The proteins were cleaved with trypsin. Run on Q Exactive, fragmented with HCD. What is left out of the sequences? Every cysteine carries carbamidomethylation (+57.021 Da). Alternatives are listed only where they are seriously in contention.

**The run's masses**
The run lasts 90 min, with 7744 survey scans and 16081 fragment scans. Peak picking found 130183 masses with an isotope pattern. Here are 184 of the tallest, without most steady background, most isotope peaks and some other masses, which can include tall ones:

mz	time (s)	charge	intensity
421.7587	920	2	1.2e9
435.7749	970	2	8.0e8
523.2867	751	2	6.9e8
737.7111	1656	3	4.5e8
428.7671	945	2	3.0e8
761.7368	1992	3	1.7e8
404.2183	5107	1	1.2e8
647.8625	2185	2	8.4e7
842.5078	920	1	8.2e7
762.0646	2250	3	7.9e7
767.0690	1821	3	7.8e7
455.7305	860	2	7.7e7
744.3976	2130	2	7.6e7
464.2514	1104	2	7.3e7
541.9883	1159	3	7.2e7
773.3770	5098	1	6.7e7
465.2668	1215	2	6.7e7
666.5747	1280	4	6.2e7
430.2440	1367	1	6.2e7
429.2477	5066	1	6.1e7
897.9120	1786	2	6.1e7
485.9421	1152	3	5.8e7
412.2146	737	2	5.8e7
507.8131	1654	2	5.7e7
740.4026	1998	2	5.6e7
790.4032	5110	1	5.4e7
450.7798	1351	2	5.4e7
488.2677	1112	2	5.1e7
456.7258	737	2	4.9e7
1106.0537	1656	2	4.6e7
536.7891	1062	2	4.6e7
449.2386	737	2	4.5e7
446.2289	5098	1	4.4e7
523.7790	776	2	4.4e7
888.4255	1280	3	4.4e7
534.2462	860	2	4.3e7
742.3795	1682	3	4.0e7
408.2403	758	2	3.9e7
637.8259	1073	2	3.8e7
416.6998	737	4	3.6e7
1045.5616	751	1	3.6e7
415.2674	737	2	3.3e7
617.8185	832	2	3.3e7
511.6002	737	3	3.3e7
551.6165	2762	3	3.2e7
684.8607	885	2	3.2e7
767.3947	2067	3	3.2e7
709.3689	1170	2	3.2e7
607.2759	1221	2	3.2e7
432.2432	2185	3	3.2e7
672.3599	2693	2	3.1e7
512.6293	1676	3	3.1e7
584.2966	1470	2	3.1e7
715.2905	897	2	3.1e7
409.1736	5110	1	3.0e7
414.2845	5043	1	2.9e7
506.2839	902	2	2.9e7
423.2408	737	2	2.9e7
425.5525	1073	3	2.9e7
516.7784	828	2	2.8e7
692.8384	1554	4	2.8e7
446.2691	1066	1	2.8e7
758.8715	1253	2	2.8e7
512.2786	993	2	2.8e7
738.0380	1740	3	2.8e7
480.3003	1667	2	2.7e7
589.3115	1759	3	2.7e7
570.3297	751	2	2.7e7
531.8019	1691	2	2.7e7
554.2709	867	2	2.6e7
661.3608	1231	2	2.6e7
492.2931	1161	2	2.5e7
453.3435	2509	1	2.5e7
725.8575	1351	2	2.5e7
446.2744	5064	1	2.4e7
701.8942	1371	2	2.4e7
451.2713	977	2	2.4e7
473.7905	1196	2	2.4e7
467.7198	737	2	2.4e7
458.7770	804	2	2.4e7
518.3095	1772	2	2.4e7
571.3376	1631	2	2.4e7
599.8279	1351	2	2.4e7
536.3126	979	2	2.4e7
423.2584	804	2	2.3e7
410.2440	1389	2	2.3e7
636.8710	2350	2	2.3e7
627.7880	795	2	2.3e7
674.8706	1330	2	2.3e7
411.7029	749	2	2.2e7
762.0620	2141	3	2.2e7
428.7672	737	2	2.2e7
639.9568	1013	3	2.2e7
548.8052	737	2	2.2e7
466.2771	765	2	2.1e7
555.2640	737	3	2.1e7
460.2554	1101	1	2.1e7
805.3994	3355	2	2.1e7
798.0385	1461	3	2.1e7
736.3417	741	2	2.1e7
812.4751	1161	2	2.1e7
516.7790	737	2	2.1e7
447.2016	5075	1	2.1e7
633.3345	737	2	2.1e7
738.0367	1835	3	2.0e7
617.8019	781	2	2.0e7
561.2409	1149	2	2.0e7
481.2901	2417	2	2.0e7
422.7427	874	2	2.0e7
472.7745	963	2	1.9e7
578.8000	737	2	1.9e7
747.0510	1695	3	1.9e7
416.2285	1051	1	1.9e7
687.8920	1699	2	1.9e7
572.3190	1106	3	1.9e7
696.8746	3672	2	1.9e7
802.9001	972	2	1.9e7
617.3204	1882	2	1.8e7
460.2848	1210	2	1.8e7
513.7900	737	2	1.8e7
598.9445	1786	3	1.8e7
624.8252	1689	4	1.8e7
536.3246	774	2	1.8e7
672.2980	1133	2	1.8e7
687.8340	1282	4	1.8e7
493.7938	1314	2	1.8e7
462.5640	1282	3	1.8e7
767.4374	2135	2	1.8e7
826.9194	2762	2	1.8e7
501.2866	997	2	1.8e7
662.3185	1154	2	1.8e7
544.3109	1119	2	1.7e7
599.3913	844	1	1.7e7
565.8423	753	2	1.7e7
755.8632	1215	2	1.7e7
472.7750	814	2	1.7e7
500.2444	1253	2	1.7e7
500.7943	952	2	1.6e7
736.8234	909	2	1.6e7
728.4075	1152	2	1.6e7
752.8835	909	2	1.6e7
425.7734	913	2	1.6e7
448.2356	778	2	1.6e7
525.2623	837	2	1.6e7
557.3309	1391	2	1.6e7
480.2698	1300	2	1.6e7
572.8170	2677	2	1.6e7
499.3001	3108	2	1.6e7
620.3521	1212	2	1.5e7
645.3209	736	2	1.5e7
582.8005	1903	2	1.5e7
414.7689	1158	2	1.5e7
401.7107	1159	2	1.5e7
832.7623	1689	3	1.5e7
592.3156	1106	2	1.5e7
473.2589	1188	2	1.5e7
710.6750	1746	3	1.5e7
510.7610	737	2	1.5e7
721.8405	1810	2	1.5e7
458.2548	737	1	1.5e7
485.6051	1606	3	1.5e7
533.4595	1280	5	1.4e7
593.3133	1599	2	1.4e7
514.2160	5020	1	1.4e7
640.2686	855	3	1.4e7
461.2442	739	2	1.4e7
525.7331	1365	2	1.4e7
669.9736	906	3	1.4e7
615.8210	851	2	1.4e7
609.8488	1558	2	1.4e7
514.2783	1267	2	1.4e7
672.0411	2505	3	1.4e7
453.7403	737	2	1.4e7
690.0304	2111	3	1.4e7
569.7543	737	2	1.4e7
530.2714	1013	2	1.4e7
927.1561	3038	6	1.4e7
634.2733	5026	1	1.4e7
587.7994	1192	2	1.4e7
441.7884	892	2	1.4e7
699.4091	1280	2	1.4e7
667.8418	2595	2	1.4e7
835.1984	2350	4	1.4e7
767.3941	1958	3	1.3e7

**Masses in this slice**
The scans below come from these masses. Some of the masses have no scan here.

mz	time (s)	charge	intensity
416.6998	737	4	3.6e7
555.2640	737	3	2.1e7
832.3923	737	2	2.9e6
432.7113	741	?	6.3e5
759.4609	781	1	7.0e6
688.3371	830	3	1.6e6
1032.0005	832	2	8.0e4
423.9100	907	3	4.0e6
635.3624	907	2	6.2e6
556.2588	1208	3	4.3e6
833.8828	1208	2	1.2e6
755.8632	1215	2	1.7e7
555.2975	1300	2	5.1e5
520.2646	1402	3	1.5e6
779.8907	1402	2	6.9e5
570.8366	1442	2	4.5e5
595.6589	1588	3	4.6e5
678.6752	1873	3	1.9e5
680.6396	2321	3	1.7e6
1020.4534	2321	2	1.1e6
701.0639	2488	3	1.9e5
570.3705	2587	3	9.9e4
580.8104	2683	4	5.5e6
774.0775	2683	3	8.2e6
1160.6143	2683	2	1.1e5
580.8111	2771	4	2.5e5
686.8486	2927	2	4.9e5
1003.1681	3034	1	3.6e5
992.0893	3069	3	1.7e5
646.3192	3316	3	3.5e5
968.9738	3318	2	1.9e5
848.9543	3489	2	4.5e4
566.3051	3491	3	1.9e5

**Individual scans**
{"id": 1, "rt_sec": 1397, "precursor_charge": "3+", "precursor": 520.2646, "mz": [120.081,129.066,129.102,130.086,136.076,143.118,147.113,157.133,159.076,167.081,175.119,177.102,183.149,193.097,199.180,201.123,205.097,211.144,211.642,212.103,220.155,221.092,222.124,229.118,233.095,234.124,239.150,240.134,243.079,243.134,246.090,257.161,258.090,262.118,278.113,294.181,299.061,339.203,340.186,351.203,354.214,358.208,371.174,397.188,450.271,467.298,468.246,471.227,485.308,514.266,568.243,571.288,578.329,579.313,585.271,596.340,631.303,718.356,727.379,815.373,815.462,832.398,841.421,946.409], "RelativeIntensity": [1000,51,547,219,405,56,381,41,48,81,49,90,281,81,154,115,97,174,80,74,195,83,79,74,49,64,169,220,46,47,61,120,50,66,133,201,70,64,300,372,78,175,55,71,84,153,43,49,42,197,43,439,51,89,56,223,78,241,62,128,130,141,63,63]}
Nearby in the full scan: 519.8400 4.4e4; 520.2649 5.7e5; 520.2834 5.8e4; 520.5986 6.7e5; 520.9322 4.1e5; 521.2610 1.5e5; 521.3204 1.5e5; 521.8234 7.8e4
Possible peptides: {"KQPIEMNFGYGFK": "high, 99%"}
Assignments:
120.081,b(2)-H2O++
129.102,y(1)-H2O
130.086,y(1)-NH3
136.076,imm Y
147.113,y(1)
177.102,int(FG-CO)
183.149,int(PI-CO)
193.097,int(GY-CO)
205.097,int(FG)
211.144,int(PI)
221.092,int(GY)
234.124,int(NF-CO)
239.150,b(2)-H2O
240.134,b(2)-NH3
243.134,int(IE)
246.090,int(MN)
257.161,b(2)
262.118,int(NF)
278.113,int(GYG)
294.181,y(2)
339.203,int(QPI)
340.186,int(PIE)
351.203,y(3)
354.214,b(3)
450.271,b(4)-NH3
467.298,b(4)
468.246,int(QPIE)
471.227,int(PIEM)
514.266,y(4)
571.288,y(5)
578.329,b(5)-H2O
579.313,b(5)-NH3
585.271,int(PIEMN)
596.340,b(5)
718.356,y(6)
727.379,b(6)
815.373,y(7)-NH3
832.398,y(7)
841.421,b(7)
946.409,y(8)-NH3

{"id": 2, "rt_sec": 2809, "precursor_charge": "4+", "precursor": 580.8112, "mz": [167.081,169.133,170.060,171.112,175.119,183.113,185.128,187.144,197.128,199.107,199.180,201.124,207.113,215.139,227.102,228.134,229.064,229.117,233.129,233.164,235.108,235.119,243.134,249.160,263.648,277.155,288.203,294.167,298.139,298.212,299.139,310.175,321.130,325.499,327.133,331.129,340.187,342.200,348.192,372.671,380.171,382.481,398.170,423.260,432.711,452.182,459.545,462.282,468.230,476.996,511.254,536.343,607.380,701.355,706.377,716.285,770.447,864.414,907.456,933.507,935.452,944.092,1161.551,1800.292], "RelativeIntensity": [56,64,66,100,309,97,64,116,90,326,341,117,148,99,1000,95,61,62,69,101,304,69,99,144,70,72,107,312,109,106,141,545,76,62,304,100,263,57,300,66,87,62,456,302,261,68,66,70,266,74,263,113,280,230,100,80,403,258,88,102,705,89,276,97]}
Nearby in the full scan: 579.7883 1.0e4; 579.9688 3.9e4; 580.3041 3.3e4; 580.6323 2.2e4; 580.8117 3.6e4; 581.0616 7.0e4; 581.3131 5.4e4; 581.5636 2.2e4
Possible peptides: {"RHPYFYAPELLYYAIIYK": "high, 99%"}
Assignments:
294.167,b(2)
298.139,int(APE)
298.212,int(AII)
310.175,y(2)
340.187,int(PEL)
348.192,int(YAI)
398.170,int(YYA)
423.260,y(3)
432.711,b(6)++
468.230,b(7)++
511.254,int(LYYA)
536.343,y(4)
607.380,y(5)
701.355,b(5)
770.447,y(6)
864.414,b(6)
907.456,a(7)
933.507,y(7)
935.452,b(7)
1161.551,b(9)

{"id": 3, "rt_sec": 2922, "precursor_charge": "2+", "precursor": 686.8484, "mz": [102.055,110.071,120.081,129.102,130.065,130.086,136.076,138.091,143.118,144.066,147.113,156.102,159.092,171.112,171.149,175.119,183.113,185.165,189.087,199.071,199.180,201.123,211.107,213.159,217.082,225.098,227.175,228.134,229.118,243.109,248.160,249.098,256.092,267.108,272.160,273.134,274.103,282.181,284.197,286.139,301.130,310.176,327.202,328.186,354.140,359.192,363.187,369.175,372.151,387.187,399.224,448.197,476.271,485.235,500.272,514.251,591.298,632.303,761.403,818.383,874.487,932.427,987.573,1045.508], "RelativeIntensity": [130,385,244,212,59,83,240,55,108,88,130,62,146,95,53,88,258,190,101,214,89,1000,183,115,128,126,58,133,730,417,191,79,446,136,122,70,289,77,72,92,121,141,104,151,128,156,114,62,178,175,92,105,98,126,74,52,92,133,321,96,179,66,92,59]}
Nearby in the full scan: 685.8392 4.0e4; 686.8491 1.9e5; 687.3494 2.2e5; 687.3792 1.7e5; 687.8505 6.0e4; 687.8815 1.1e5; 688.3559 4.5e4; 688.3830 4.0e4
Possible peptides: {"EVVLNWFIEHS": "high, 99%"}
Assignments:
102.055,a(1)
110.071,imm H
120.081,imm F
159.092,imm W
185.165,int(VL-CO)
201.123,a(2)
211.107,b(2)-H2O
213.159,int(VL)
225.098,y(2)-H2O
228.134,int(LN)
229.118,b(2)
243.109,y(2)
249.098,int(EH-H2O)
267.108,int(EH)
273.134,int(NW-CO)
301.130,int(NW)
310.176,b(3)-H2O
327.202,int(VLN)
328.186,b(3)
354.140,y(3)-H2O
372.151,y(3)
448.197,int(NWF)
485.235,y(4)
514.251,y(8)-H2O++
632.303,y(5)
818.383,y(6)
932.427,y(7)
1045.508,y(8)

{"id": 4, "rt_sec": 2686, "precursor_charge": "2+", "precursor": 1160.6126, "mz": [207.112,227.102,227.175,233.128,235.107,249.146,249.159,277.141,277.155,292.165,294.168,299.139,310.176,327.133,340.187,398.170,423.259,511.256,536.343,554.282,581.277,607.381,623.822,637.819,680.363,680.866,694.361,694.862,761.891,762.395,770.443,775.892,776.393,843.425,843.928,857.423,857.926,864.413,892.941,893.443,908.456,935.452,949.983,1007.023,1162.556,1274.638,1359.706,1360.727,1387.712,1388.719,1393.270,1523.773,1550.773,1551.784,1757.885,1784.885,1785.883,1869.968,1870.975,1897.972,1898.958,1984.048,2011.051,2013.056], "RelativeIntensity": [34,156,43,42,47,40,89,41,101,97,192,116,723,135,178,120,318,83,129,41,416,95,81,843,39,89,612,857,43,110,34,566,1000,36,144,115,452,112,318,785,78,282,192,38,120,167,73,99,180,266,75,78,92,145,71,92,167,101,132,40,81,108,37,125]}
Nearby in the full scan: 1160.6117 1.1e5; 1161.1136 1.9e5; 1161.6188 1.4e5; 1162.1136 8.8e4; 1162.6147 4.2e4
The same neutral mass as scan 2, in a different charge state, but 2 min earlier. Recurring here: scan 2's b(2), b(6), b(7), y(2), y(3), y(4), y(5) and y(6).
Possible peptides: {"RHPYFYAPELLYYAIIYK": "high, 99%"}
Assignments:
207.112,int(YA-CO)
227.102,int(PE)
227.175,int(LL)
235.107,int(YA)
249.159,int(LY-CO)
277.141,b(2)-NH3
277.155,int(LY)
292.165,y(2)-H2O
294.168,b(2)
299.139,int(YY-CO)
310.176,y(2)
327.133,int(YY)
340.187,int(PEL)
398.170,int(YYA)
423.259,y(3)
511.256,int(LYYA)
536.343,y(4)
554.282,b(4)
581.277,b(9)++
607.381,y(5)
637.819,b(10)++
694.361,b(11)++
694.862,b(11)++ isotope
770.443,y(6)
775.892,b(12)++
776.393,b(12)++ isotope
857.423,b(13)++
864.413,b(6)
892.941,b(14)++
935.452,b(7)
1274.638,b(10)
1387.712,b(11)
1388.719,b(11) isotope
1550.773,b(12)
1551.784,b(12) isotope
1784.885,b(14)
1785.883,b(14) isotope
1869.968,a(15)
1870.975,a(15) isotope
1897.972,b(15)
2011.051,b(16)

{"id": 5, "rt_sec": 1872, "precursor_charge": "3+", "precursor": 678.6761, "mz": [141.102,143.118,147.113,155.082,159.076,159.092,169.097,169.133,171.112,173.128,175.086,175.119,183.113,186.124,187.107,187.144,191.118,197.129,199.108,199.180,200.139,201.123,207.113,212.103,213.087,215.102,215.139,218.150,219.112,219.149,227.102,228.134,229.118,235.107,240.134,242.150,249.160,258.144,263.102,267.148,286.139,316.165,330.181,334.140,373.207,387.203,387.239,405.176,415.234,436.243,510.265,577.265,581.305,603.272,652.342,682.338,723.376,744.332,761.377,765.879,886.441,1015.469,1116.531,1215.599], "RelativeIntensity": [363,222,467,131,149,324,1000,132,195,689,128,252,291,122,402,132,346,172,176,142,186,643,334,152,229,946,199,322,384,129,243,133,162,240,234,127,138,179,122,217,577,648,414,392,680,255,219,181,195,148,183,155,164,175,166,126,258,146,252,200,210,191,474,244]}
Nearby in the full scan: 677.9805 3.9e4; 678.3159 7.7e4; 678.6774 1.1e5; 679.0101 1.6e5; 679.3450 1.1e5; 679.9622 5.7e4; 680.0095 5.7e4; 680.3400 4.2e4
Possible peptides: {"VDAFAPAFVTEYAAAHPEK": "fairly high, 90%"}
Assignments:
147.113,y(1)
187.107,y(3)++
215.102,b(2)
240.134,int(APA)
258.144,a(3)
286.139,b(3)
316.165,int(FAP)
334.140,int(DAF)
373.207,y(3)
387.203,int(AFAP)
405.176,int(DAFA)
415.234,int(PAFV)
510.265,y(4)
581.305,y(5)
652.342,y(6)
723.376,y(7)
765.879,y(14)++
886.441,y(8)
1116.531,y(10)
1215.599,y(11)

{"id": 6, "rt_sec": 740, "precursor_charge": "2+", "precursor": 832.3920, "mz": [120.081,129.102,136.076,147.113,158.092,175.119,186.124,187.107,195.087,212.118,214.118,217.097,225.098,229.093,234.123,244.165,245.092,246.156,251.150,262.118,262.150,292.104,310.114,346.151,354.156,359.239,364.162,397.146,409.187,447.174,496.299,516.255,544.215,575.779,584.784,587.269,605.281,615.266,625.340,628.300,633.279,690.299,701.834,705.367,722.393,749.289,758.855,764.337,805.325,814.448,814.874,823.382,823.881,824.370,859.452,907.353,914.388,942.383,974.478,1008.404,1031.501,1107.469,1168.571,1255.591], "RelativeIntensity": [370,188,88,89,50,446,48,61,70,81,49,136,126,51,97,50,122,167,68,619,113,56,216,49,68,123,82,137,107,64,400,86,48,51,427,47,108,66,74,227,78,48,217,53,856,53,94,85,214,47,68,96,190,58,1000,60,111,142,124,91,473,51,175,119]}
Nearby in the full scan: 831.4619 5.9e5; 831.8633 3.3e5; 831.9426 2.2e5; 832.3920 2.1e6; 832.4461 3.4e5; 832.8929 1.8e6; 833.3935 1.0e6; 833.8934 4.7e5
Possible peptides: {"FNFSHGDHPEHLAR": "high, 99%"}
Assignments:
120.081,imm F
158.092,y(1)-NH3
175.119,y(1)
195.087,int(HG)
225.098,int(SH)
234.123,a(2)
245.092,b(2)-NH3
246.156,y(2)
251.150,int(HL)
262.118,b(2)
310.114,int(HGD)
346.151,int(HPE-H2O)
359.239,y(3)
364.162,int(HPE)
397.146,int(SHGD)
409.187,b(3)
447.174,int(HGDH)
496.299,y(4)
516.255,y(9)++
575.779,y(10)-H2O++
584.784,y(10)++
605.281,a(5)
615.266,b(5)-H2O
625.340,y(5)
628.300,y(11)++
633.279,b(5)
690.299,b(6)
701.834,y(12)++
705.367,y(6)-NH3
722.393,y(6)
758.855,y(13)++
805.325,b(7)
823.382,parent-H2O++
823.881,parent-NH3++
859.452,y(7)
914.388,a(8)
942.383,b(8)
974.478,y(8)
1031.501,y(9)
1255.591,y(11)

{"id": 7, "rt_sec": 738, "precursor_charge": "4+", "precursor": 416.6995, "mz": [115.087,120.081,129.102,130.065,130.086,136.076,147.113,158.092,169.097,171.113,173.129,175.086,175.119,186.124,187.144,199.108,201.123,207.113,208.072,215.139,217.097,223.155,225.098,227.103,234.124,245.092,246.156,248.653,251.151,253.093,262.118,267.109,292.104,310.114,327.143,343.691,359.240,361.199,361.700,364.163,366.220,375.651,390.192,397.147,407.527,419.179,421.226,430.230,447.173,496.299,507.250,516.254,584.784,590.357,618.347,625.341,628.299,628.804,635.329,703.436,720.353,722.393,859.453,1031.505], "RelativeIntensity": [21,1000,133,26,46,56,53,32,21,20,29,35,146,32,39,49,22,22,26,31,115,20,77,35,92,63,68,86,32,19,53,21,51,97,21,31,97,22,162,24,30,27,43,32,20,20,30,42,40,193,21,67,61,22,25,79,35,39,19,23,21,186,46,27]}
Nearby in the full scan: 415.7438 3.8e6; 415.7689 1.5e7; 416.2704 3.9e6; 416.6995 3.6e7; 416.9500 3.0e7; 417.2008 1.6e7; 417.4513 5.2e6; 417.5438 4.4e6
Same neutral mass as scan 6, in a different charge state and at about the same time. The peaks in common include scan 6's y(4), y(5), y(6), y(7), y(9), y(9)++, y(10)++ and y(11)++.
Possible peptides: {"FNFSHGDHPEHLAR": "high, 99%"}
Assignments:
120.081,imm F
158.092,y(1)-NH3
175.119,y(1)
199.108,int(PE-CO)
223.155,int(HL-CO)
225.098,int(SH)
227.103,int(PE)
234.124,a(2)
245.092,b(2)-NH3
246.156,y(2)
248.653,y(4)++
251.151,int(HL)
253.093,int(DH)
262.118,b(2)
267.109,int(EH)
310.114,int(HGD)
359.240,y(3)
361.700,y(6)++
364.163,int(HPE)
390.192,y(10)+++
397.147,int(SHGD)
421.226,y(7)-H2O++
430.230,y(7)++
447.173,int(HGDH)
496.299,y(4)
507.250,y(9)-H2O++
516.254,y(9)++
584.784,y(10)++
625.341,y(5)
628.299,y(11)++
628.804,y(11)++ isotope
722.393,y(6)
859.453,y(7)
1031.505,y(9)

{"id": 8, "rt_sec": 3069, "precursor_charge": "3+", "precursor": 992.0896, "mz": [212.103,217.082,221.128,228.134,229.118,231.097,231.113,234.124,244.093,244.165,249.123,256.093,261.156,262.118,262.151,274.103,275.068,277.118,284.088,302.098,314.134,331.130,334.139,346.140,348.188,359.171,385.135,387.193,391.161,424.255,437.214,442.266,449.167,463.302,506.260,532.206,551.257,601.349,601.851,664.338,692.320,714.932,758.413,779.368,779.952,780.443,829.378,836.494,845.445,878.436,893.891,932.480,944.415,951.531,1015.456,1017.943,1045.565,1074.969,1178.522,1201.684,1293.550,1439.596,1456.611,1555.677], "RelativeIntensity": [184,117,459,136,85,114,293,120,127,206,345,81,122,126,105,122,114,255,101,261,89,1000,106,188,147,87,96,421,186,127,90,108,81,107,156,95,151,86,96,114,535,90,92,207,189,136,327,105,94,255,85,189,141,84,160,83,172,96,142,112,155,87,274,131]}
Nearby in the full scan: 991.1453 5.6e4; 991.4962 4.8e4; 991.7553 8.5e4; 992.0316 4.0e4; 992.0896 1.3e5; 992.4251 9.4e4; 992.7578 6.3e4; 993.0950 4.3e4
Possible peptides: {"FTDGEFENFTTEVYDYWHGEGTSNK with an M+1 precursor": "medium, 65%", "FTDGEFEN(+0.98)FTTEVYDYWHGEGTSNK": "very low, 25%"}
The 1 Da shift has two readings: isotope or deamidation.
Assignments (top candidate):
221.128,a(2)
231.113,b(2)-H2O
244.093,int(GEG)
249.123,b(2)
256.093,int(TDG-H2O)
261.156,y(2)
274.103,int(TDG)
284.088,int(DGE-H2O)
302.098,int(DGE)
334.139,int(GEF)
346.140,b(3)-H2O
348.188,y(3)
391.161,int(FEN)
449.167,int(DGEF)
506.260,y(5)
532.206,b(5)-H2O
692.320,y(7)
829.378,y(8)
1015.456,y(9)
1178.522,y(10)
1293.550,y(11)
1439.596,y(12)-NH3
1456.611,y(12)
1555.677,y(13)

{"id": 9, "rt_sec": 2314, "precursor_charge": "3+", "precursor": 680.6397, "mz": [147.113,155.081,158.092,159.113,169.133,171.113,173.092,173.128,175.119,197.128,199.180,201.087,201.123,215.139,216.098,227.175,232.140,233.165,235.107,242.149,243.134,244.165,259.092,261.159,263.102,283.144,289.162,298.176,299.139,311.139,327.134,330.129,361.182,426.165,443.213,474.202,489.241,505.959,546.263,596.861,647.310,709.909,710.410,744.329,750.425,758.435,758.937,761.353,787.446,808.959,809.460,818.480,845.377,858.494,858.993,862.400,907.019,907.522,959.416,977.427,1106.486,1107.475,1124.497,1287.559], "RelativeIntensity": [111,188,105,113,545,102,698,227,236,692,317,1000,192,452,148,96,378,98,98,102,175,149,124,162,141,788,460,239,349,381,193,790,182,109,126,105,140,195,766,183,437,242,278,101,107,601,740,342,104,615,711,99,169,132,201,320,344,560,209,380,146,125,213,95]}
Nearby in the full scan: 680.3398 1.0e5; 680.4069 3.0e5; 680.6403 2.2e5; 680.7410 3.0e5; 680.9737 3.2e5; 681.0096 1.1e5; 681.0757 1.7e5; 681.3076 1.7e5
Possible peptides: {"AEEIFYYFDTNTGQEGR": "high, 99%"}
Assignments:
158.092,y(1)-NH3
173.092,a(2)
175.119,y(1)
201.087,b(2)
232.140,y(2)
330.129,b(3)
361.182,y(3)
426.165,int(YFD)
443.213,b(4)
474.202,int(FYY)
489.241,y(4)
546.263,y(5)
647.310,y(6)
744.329,y(7)-NH3
761.353,y(7)
845.377,y(8)-NH3
862.400,y(8)
959.416,y(9)-H2O
977.427,y(9)
1106.486,y(10)-H2O
1107.475,y(10)-NH3
1124.497,y(10)
1287.559,y(11)

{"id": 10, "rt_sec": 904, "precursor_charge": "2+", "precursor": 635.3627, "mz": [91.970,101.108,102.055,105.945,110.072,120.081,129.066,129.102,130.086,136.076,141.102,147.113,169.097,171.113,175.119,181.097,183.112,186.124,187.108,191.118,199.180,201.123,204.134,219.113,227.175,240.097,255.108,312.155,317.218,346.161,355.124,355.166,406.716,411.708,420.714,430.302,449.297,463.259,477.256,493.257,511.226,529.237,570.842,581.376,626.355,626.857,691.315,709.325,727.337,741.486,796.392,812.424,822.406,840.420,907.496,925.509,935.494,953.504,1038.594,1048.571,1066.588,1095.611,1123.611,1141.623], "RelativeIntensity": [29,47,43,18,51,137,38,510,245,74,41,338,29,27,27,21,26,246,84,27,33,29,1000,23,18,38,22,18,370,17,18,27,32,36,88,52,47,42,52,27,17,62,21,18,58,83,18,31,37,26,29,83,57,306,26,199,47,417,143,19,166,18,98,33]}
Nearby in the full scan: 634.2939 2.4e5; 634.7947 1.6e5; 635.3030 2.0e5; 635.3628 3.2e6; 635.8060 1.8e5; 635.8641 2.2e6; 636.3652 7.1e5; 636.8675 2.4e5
Possible peptides: {"EQDRPTLIIGK": "high, 99%"}
Assignments:
101.108,imm K
102.055,a(1)
129.102,y(1)-H2O
130.086,y(1)-NH3
147.113,y(1)
171.113,int(IG)
186.124,y(2)-H2O
187.108,y(2)-NH3
199.180,int(LI-CO)
204.134,y(2)
227.175,int(LI)
240.097,b(2)-H2O
317.218,y(3)
355.124,b(3)-H2O
355.166,b(6)-H2O++
411.708,b(7)-H2O++
420.714,b(7)++
430.302,y(4)
449.297,y(8)++
477.256,b(8)++
511.226,b(4)-H2O
529.237,b(4)
570.842,y(10)++
626.355,parent-H2O++
626.857,parent-H2O++ isotope
709.325,b(6)-H2O
727.337,b(6)
741.486,y(7)
812.424,a(7)
822.406,b(7)-H2O
840.420,b(7)
925.509,a(8)
935.494,b(8)-H2O
953.504,b(8)
1038.594,a(9)
1048.571,b(9)-H2O
1066.588,b(9)
1095.611,a(10)
1123.611,b(10)

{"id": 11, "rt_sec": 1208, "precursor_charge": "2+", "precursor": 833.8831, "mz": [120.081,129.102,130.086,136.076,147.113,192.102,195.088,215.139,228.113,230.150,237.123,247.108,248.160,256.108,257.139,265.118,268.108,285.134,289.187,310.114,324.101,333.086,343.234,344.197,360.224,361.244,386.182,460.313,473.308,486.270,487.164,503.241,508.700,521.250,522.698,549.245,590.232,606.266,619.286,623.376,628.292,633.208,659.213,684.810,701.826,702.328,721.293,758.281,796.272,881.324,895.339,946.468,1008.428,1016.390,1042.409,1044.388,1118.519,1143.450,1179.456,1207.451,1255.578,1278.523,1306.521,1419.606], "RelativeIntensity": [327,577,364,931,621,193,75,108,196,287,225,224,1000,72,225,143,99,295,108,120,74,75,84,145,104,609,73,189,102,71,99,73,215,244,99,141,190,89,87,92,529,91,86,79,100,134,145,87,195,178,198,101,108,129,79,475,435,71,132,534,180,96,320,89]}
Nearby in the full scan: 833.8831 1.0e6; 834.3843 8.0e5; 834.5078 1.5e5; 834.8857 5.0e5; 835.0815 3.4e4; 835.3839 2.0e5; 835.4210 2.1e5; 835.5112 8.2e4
Possible peptides: {"YTFHGDCYYVLTK": "high, 99%"}
Assignments:
120.081,imm F
129.102,y(1)-H2O
130.086,y(1)-NH3
136.076,imm Y
147.113,y(1)
195.088,int(HG)
215.139,int(LT)
230.150,y(2)-H2O
237.123,a(2)
247.108,b(2)-H2O
248.160,y(2)
257.139,int(FH-CO)
265.118,b(2)
285.134,int(FH)
310.114,int(HGD)
324.101,int(CY)
333.086,int(GDC)
343.234,y(3)-H2O
361.244,y(3)
386.182,int(TFH)
460.313,y(4)
487.164,int(CYY)
521.250,a(4)
522.698,b(8)++
549.245,b(4)
606.266,b(5)
619.286,y(10)-H2O++
623.376,y(5)
628.292,y(10)++
701.826,y(11)++
702.328,y(11)++ isotope
721.293,b(6)
881.324,b(7)
946.468,y(7)
1016.390,a(8)
1044.388,b(8)
1118.519,y(9)
1179.456,a(9)
1207.451,b(9)
1255.578,y(10)
1278.523,a(10)
1306.521,b(10)
1419.606,b(11)

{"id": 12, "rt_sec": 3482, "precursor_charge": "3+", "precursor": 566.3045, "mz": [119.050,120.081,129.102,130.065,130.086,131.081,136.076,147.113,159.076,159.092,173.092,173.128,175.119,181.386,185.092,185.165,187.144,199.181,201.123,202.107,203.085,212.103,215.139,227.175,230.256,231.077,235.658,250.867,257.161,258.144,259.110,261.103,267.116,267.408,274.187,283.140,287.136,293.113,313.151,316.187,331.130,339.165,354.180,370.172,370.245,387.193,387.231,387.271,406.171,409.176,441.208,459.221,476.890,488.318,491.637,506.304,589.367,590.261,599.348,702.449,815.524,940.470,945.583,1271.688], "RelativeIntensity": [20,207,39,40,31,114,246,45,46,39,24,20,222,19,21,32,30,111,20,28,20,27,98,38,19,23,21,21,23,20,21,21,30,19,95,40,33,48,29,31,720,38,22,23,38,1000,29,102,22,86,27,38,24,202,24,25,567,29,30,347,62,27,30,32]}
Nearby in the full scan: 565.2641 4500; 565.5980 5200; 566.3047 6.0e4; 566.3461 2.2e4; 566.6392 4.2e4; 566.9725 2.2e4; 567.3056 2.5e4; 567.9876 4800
Possible peptides: {"SAQTAMYEILTTLVR": "high, 99%"}
Assignments:
131.081,a(2)
136.076,imm Y
159.076,b(2)
173.092,int(TA)
175.119,y(1)
187.144,int(LT-CO)
199.181,int(IL-CO)
203.085,int(AM)
215.139,int(LT)
227.175,int(IL)
235.658,y(4)-H2O++
257.161,y(2)-NH3
274.187,y(2)
287.136,b(3)
293.113,int(YE)
316.187,int(LTT)
370.172,b(4)-H2O
370.245,y(3)-NH3
387.271,y(3)
441.208,b(5)-H2O
459.221,b(5)
488.318,y(4)
589.367,y(5)
590.261,b(6)
702.449,y(6)

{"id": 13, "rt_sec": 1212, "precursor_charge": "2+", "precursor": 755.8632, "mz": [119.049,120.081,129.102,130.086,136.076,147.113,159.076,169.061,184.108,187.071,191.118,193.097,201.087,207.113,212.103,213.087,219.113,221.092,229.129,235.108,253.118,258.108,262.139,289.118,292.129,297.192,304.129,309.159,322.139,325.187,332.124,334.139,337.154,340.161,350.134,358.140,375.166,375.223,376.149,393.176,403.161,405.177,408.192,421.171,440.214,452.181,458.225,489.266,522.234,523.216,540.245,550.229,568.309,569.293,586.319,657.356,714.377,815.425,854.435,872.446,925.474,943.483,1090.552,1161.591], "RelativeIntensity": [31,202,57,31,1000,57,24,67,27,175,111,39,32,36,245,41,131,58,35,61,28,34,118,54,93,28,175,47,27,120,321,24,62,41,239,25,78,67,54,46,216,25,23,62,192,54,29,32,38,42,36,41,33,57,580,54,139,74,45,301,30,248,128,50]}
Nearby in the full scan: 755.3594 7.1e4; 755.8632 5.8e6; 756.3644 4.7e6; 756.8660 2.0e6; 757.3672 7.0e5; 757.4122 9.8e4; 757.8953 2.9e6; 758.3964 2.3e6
Possible peptides: {"NEDYFKGAPNIDK": "fairly high, 95%"}
Assignments:
120.081,imm F
129.102,y(1)-H2O
130.086,y(1)-NH3
136.076,imm Y
147.113,y(1)
262.139,y(2)
325.187,int(PNI)
340.161,int(GAPN)
375.223,y(3)
440.214,int(PNID)
489.266,y(4)
568.309,y(5)-H2O
569.293,y(5)-NH3
586.319,y(5)
657.356,y(6)
714.377,y(7)

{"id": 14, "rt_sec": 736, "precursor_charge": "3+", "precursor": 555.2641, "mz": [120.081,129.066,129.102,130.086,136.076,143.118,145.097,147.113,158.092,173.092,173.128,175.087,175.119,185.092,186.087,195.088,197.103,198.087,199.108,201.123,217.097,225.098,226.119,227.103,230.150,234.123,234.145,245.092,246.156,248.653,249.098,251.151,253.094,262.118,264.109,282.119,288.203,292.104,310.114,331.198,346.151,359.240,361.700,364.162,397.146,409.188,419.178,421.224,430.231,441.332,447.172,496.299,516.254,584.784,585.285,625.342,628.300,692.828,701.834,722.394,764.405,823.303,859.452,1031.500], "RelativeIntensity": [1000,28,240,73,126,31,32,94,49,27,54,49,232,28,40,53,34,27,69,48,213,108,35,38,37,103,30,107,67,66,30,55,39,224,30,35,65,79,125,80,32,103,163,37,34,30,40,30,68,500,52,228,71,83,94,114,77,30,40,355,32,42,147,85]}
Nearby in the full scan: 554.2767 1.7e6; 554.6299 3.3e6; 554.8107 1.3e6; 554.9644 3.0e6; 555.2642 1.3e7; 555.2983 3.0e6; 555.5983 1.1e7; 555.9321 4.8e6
Same neutral mass as scan 6, in a different charge state and at about the same time. Shared peaks include scan 6's y(5), y(6), y(7), y(9), y(9)++, y(10)++, y(11)++ and y(12)++.
Possible peptides: {"FNFSHGDHPEHLAR": "high, 99%"}
Assignments:
120.081,imm F
158.092,y(1)-NH3
175.119,y(1)
195.088,int(HG)
197.103,int(SH-CO)
199.108,int(PE-CO)
225.098,int(SH)
227.103,int(PE)
234.123,a(2)
245.092,b(2)-NH3
246.156,y(2)
248.653,y(4)++
251.151,int(HL)
253.094,int(DH)
262.118,b(2)
264.109,int(SHG-H2O)
282.119,int(SHG)
310.114,int(HGD)
346.151,int(HPE-H2O)
359.240,y(3)
361.700,y(6)++
364.162,int(HPE)
397.146,int(SHGD)
409.188,b(3)
421.224,y(7)-H2O++
430.231,y(7)++
447.172,int(HGDH)
496.299,y(4)
516.254,y(9)++
584.784,y(10)++
585.285,y(10)++ isotope
625.342,y(5)
628.300,y(11)++
692.828,y(12)-H2O++
701.834,y(12)++
722.394,y(6)
859.452,y(7)
1031.500,y(9)

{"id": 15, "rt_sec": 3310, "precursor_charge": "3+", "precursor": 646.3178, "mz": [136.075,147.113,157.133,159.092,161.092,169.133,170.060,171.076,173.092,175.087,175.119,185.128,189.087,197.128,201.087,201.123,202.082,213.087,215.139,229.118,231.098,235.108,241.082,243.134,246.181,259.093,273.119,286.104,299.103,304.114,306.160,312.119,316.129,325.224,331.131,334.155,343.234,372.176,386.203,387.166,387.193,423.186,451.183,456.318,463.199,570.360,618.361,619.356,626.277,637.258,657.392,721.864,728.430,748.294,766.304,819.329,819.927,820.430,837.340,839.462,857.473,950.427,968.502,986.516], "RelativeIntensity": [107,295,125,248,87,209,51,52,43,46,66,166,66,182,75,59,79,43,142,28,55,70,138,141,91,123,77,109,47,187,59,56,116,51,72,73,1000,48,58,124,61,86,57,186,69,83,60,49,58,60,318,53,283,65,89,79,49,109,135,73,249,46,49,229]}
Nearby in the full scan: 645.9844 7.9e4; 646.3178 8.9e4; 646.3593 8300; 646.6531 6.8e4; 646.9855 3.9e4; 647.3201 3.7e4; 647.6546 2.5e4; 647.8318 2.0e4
Possible peptides: {"TSDFWEALEEASNLPVK with an M+1 precursor": "high, 99%"}
Assignments:
147.113,y(1)
157.133,int(AL-CO)
159.092,imm W
161.092,a(2)
169.133,int(PV-CO)
171.076,b(2)-H2O
173.092,int(EA-CO)
185.128,int(AL)
189.087,b(2)
197.128,int(PV)
201.087,int(EA)
202.082,int(SN)
215.139,int(LE-CO)
231.098,int(EE-CO)
241.082,int(EE-H2O)
243.134,int(LE)
246.181,y(2)
259.093,int(EE)
273.119,int(ASN)
286.104,b(3)-H2O
304.114,b(3)
306.160,int(FW-CO)
316.129,int(WE)
325.224,y(3)-H2O
334.155,int(FW)
343.234,y(3)
372.176,int(LEE)
386.203,int(ASNL)
387.166,int(WEA)
423.186,a(4)
451.183,b(4)
456.318,y(4)
463.199,int(FWE)
570.360,y(5)
637.258,b(5)
657.392,y(6)
728.430,y(7)
748.294,b(6)-H2O
766.304,b(6)
819.329,b(7)-H2O
837.340,b(7)
839.462,y(8)-H2O
857.473,y(8)
950.427,b(8)
968.502,y(9)-H2O
986.516,y(9)

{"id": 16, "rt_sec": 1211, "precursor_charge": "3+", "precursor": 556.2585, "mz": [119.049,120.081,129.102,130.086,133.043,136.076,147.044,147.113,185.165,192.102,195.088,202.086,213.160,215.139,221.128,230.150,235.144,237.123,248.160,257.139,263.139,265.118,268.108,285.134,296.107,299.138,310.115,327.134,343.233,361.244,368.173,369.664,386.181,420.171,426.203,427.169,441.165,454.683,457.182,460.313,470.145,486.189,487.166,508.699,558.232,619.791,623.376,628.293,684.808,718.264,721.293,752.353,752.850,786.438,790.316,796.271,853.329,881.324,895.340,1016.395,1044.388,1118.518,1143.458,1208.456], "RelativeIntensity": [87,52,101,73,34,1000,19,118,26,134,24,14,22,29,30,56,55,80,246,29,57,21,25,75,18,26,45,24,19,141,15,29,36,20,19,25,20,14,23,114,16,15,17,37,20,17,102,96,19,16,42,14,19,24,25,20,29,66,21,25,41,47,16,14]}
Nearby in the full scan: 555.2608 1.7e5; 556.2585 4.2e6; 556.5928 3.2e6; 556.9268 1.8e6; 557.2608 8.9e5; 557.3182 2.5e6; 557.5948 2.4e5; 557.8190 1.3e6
The same neutral mass as scan 11, in a different charge state and at about the same time. Shared peaks include that scan's b(8), y(1), y(2), y(3), y(4), y(5), y(9) and y(10)++.
Possible peptides: {"YTFHGDCYYVLTK": "high, 99%"}
Assignments:
120.081,imm F
129.102,y(1)-H2O
130.086,y(1)-NH3
133.043,imm C(cam)
136.076,imm Y
147.113,y(1)
185.165,int(VL-CO)
195.088,int(HG)
213.160,int(VL)
215.139,int(LT)
230.150,y(2)-H2O
235.144,int(YV-CO)
237.123,a(2)
248.160,y(2)
257.139,int(FH-CO)
263.139,int(YV)
265.118,b(2)
285.134,int(FH)
299.138,int(YY-CO)
310.115,int(HGD)
327.134,int(YY)
343.233,y(3)-H2O
361.244,y(3)
368.173,int(TFH-H2O)
386.181,int(TFH)
426.203,int(YYV)
441.165,b(7)++
457.182,int(FHGD)
460.313,y(4)
470.145,int(HGDC)
487.166,int(CYY)
623.376,y(5)
628.293,y(10)++
721.293,b(6)
752.353,y(12)++
752.850,y(12)++ isotope
786.438,y(6)
853.329,a(7)
881.324,b(7)
1016.395,a(8)
1044.388,b(8)
1118.518,y(9)

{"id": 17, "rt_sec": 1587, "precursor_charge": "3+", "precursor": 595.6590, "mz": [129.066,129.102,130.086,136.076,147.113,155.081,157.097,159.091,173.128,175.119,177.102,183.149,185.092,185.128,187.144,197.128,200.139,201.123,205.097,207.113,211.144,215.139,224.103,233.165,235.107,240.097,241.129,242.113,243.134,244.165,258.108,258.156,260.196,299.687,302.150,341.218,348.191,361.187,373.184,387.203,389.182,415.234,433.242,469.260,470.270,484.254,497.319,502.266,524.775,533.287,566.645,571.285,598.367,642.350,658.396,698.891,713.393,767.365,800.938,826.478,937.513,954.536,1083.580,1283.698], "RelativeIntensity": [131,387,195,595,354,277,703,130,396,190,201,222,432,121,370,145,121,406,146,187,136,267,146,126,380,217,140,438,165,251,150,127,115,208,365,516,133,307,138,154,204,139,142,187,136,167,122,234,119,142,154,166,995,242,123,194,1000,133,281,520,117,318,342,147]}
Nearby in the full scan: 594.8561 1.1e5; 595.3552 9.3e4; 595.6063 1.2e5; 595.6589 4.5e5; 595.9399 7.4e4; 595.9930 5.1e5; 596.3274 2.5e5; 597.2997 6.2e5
Possible peptides: {"SPGFLSIEQLDTRPPK": "high, 99%"}
Assignments:
129.102,y(1)-H2O
130.086,y(1)-NH3
147.113,y(1)
155.081,int(PG)
157.097,a(2)
173.128,int(LS-CO)
177.102,int(GF-CO)
185.092,b(2)
201.123,int(LS)
205.097,int(GF)
215.139,int(IE-CO)
224.103,b(3)-H2O
240.097,int(EQ-H2O)
242.113,b(3)
243.134,int(IE)
244.165,y(2)
258.108,int(EQ)
258.156,int(TR)
299.687,y(5)++
302.150,int(PGF)
341.218,y(3)
348.191,y(6)-H2O++
361.187,a(4)
373.184,int(DTR)
389.182,b(4)
415.234,int(PGFL)
469.260,y(8)-NH3++
484.254,b(5)-H2O
497.319,y(4)
502.266,b(5)
533.287,y(9)-H2O++
566.645,y(15)+++
571.285,b(6)-H2O
598.367,y(5)
642.350,y(11)++
698.891,y(12)++
713.393,y(6)
800.938,y(14)++
826.478,y(7)
937.513,y(8)-NH3
954.536,y(8)
1083.580,y(9)
1283.698,y(11)

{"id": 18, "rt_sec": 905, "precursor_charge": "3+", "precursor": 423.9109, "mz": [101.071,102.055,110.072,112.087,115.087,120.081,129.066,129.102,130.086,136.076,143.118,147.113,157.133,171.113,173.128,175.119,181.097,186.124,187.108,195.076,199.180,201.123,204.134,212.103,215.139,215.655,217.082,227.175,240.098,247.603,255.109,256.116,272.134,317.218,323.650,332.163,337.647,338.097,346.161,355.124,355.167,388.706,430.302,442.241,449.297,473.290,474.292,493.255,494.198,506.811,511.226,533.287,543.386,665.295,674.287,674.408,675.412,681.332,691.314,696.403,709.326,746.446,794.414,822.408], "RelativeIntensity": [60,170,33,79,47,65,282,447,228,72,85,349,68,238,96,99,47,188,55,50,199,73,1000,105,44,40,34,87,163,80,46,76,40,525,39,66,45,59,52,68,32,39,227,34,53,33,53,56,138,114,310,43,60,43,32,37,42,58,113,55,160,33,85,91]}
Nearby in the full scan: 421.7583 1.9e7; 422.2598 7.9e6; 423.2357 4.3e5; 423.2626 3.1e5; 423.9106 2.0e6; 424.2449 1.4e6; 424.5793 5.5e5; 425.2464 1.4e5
The same neutral mass as scan 10, in a different charge state and at about the same time. Recurring here: scan 10's y(1), y(2), y(3), y(4) and y(8)++.
Possible peptides: {"EQDRPTLIIGK": "high, 99%"}
Assignments:
101.071,imm Q
102.055,a(1)
112.087,imm R-NH3
129.102,y(1)-H2O
130.086,y(1)-NH3
143.118,int(IG-CO)
147.113,y(1)
171.113,int(IG)
186.124,y(2)-H2O
187.108,y(2)-NH3
199.180,int(LI-CO)
204.134,y(2)
215.139,int(TL)
215.655,y(4)++
227.175,int(LI)
240.098,b(2)-H2O
256.116,b(4)-H2O++
272.134,int(DR)
317.218,y(3)
355.124,b(3)-H2O
355.167,b(6)-H2O++
430.302,y(4)
449.297,y(8)++
506.811,y(9)++
511.226,b(4)-H2O
543.386,y(5)
709.326,b(6)-H2O
822.408,b(7)-H2O

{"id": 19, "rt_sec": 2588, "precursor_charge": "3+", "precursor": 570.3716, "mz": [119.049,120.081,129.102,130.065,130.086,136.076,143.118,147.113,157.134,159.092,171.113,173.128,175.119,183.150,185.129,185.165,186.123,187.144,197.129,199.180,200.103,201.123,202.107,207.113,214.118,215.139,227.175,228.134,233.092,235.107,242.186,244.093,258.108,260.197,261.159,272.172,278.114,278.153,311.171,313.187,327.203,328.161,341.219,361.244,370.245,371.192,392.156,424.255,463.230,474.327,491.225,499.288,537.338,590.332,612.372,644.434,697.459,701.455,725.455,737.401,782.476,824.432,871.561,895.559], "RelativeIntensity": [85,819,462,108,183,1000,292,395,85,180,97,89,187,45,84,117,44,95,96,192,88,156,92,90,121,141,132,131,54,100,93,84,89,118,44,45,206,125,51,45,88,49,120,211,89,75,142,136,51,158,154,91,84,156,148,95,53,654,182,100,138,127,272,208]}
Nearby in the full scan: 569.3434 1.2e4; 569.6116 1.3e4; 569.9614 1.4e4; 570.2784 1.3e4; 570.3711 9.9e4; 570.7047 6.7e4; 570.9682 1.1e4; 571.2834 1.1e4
Possible peptides: {"LKQEILLGIGGILTLK": "high, 99%"}
Assignments:
129.102,y(1)-H2O
130.086,y(1)-NH3
147.113,y(1)
228.134,int(GIG)
242.186,b(2)
260.197,y(2)
341.219,int(LGIG)
361.244,y(3)
370.245,b(3)
371.192,int(QEI)
474.327,y(4)
499.288,b(4)
612.372,b(5)
644.434,y(6)
697.459,a(6)
701.455,y(7)
725.455,b(6)
871.561,y(9)
895.559,b(8)

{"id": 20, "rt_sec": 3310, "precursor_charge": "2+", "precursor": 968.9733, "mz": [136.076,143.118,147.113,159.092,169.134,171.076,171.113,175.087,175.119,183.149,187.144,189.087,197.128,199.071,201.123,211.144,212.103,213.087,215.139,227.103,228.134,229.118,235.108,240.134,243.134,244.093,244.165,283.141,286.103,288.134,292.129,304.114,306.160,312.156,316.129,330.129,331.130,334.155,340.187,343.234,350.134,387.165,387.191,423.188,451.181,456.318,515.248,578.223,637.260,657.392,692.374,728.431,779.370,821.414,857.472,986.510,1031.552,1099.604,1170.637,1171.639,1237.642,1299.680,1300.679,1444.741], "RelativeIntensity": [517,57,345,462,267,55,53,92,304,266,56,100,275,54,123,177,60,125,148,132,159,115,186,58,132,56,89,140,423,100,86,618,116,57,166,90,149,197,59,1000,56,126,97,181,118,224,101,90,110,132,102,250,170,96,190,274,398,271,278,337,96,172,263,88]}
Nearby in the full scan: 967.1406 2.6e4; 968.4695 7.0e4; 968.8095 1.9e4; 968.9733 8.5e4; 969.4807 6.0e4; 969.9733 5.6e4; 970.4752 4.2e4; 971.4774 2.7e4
Possible peptides: {"TSDFWEALEEASNLPVK with an M+1 precursor": "high, 99%"}
Assignments:
147.113,y(1)
159.092,imm W
169.134,int(PV-CO)
171.076,b(2)-H2O
183.149,int(LP-CO)
189.087,b(2)
197.128,int(PV)
211.144,int(LP)
215.139,int(LE-CO)
228.134,int(NL)
243.134,int(LE)
286.103,b(3)-H2O
288.134,int(WE-CO)
304.114,b(3)
306.160,int(FW-CO)
316.129,int(WE)
330.129,int(EEA)
334.155,int(FW)
343.234,y(3)
350.134,int(SDF)
387.165,int(WEA)
423.188,a(4)
451.181,b(4)
456.318,y(4)
578.223,int(DFWE)
637.260,b(5)
657.392,y(6)
728.431,y(7)
857.472,y(8)
986.510,y(9)
1099.604,y(10)
1170.637,y(11)
1171.639,y(11) isotope
1299.680,y(12)
1300.679,y(12) isotope

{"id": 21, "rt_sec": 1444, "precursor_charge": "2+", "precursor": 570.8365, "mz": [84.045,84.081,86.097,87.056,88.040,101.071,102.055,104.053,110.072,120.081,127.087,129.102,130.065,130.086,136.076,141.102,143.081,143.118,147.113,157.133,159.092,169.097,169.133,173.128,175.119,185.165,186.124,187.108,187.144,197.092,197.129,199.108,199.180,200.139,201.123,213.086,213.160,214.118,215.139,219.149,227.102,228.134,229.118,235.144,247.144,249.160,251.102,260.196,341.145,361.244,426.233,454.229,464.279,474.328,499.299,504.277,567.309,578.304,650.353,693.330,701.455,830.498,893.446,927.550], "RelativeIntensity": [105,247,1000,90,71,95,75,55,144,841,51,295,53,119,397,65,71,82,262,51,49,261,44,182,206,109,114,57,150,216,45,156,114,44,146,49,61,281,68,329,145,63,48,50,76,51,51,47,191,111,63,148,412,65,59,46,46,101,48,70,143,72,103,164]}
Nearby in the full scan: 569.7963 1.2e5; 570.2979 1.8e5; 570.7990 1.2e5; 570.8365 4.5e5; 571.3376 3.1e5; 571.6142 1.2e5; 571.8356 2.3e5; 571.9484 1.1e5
Possible peptides: unassigned

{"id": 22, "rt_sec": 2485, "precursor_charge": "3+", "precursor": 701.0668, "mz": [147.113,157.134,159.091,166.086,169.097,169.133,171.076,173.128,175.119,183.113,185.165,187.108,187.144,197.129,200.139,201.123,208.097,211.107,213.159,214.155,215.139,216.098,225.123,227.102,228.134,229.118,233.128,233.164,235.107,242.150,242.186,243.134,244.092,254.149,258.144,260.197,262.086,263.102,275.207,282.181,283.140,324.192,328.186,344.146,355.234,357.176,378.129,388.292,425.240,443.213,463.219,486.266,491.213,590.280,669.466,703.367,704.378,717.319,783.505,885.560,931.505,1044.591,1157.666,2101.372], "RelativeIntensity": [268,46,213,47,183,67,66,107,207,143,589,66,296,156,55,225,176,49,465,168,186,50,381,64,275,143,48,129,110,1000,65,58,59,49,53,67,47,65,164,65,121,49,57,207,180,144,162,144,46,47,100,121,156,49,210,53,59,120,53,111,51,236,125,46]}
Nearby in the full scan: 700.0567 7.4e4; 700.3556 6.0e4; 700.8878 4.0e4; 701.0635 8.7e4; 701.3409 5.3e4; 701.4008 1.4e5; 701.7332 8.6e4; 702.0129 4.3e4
Possible peptides: {"IQIVLDDFICTNPALLKK": "high, 98%"}
Assignments:
147.113,y(1)
214.155,a(2)
225.123,b(2)-NH3
242.150,b(2)
275.207,y(2)
282.181,int(PAL)
283.140,int(NPA)
328.186,int(VLD)
344.146,int(LDD)
355.234,b(3)
378.129,int(DDF)
388.292,y(3)
443.213,int(VLDD)
491.213,int(LDDF)
669.466,y(6)
783.505,y(7)
1044.591,y(9)
1157.666,y(10)

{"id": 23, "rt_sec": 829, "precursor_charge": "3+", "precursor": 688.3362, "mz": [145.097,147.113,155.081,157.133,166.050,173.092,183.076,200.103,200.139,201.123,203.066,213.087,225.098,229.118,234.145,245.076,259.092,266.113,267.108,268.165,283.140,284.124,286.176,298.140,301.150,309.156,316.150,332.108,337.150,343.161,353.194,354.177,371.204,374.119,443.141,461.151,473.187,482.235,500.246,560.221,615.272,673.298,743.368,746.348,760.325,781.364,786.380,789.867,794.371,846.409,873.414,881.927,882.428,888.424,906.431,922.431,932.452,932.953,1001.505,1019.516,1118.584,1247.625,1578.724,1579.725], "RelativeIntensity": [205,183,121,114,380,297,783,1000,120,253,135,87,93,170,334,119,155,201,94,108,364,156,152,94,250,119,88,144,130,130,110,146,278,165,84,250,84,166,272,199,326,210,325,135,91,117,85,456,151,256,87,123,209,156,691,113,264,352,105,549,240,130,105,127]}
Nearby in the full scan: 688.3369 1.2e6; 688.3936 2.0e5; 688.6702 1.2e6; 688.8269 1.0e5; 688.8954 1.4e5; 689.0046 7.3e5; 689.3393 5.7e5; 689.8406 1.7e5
Possible peptides: {"AQTALSDEEVIYKDEHSK": "high, 99%"}
Assignments:
145.097,int(TA-CO)
147.113,y(1)
155.081,int(TA-H2O)
173.092,int(TA)
183.076,b(2)-NH3
200.103,b(2)
201.123,int(LS)
203.066,int(SD)
225.098,int(HS)
229.118,int(EV)
234.145,y(2)
245.076,int(DE)
259.092,int(EE)
267.108,int(EH)
268.165,int(TAL-H2O)
283.140,b(3)-H2O
284.124,b(3)-NH3
286.176,int(TAL)
298.140,int(LSD-H2O)
301.150,b(3)
316.150,int(LSD)
332.108,int(SDE)
353.194,y(3)-H2O
354.177,b(4)-H2O
371.204,y(3)
374.119,int(DEE)
461.151,int(SDEE)
473.187,int(DEEV)
482.235,y(4)-H2O
500.246,y(4)
615.272,y(5)
743.368,y(6)
746.348,y(12)++
789.867,y(13)++
846.409,y(14)++
873.414,y(15)-NH3++
881.927,y(15)++
882.428,y(15)++ isotope
888.424,y(7)-H2O
906.431,y(7)
932.452,y(16)++
932.953,y(16)++ isotope
1001.505,y(8)-H2O
1019.516,y(8)
1118.584,y(9)
1247.625,y(10)
1578.724,y(13)
1579.725,y(13) isotope

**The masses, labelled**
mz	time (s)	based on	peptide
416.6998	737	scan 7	FNFSHGDHPEHLAR
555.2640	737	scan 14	FNFSHGDHPEHLAR
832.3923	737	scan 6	FNFSHGDHPEHLAR
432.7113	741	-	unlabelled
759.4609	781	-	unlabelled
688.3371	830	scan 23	AQTALSDEEVIYKDEHSK
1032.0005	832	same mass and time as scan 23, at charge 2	AQTALSDEEVIYKDEHSK
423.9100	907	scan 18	EQDRPTLIIGK
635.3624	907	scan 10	EQDRPTLIIGK
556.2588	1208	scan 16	YTFHGDCYYVLTK
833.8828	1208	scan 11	YTFHGDCYYVLTK
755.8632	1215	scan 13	NEDYFKGAPNIDK
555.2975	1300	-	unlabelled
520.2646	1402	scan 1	KQPIEMNFGYGFK
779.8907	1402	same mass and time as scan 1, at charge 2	KQPIEMNFGYGFK
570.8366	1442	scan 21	unlabelled
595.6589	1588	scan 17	SPGFLSIEQLDTRPPK
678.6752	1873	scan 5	VDAFAPAFVTEYAAAHPEK
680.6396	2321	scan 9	AEEIFYYFDTNTGQEGR
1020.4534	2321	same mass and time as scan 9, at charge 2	AEEIFYYFDTNTGQEGR
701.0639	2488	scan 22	IQIVLDDFICTNPALLKK
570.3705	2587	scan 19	LKQEILLGIGGILTLK
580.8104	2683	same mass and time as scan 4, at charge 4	RHPYFYAPELLYYAIIYK
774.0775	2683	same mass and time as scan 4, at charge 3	RHPYFYAPELLYYAIIYK
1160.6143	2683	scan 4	RHPYFYAPELLYYAIIYK
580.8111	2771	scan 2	RHPYFYAPELLYYAIIYK
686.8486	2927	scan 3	EVVLNWFIEHS
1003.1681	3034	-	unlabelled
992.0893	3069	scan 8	FTDGEFENFTTEVYDYWHGEGTSNK with an M+1 precursor (uncertain)
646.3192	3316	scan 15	TSDFWEALEEASNLPVK with an M+1 precursor
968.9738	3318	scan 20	TSDFWEALEEASNLPVK with an M+1 precursor
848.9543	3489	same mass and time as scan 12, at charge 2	SAQTAMYEILTTLVR
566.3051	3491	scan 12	SAQTAMYEILTTLVR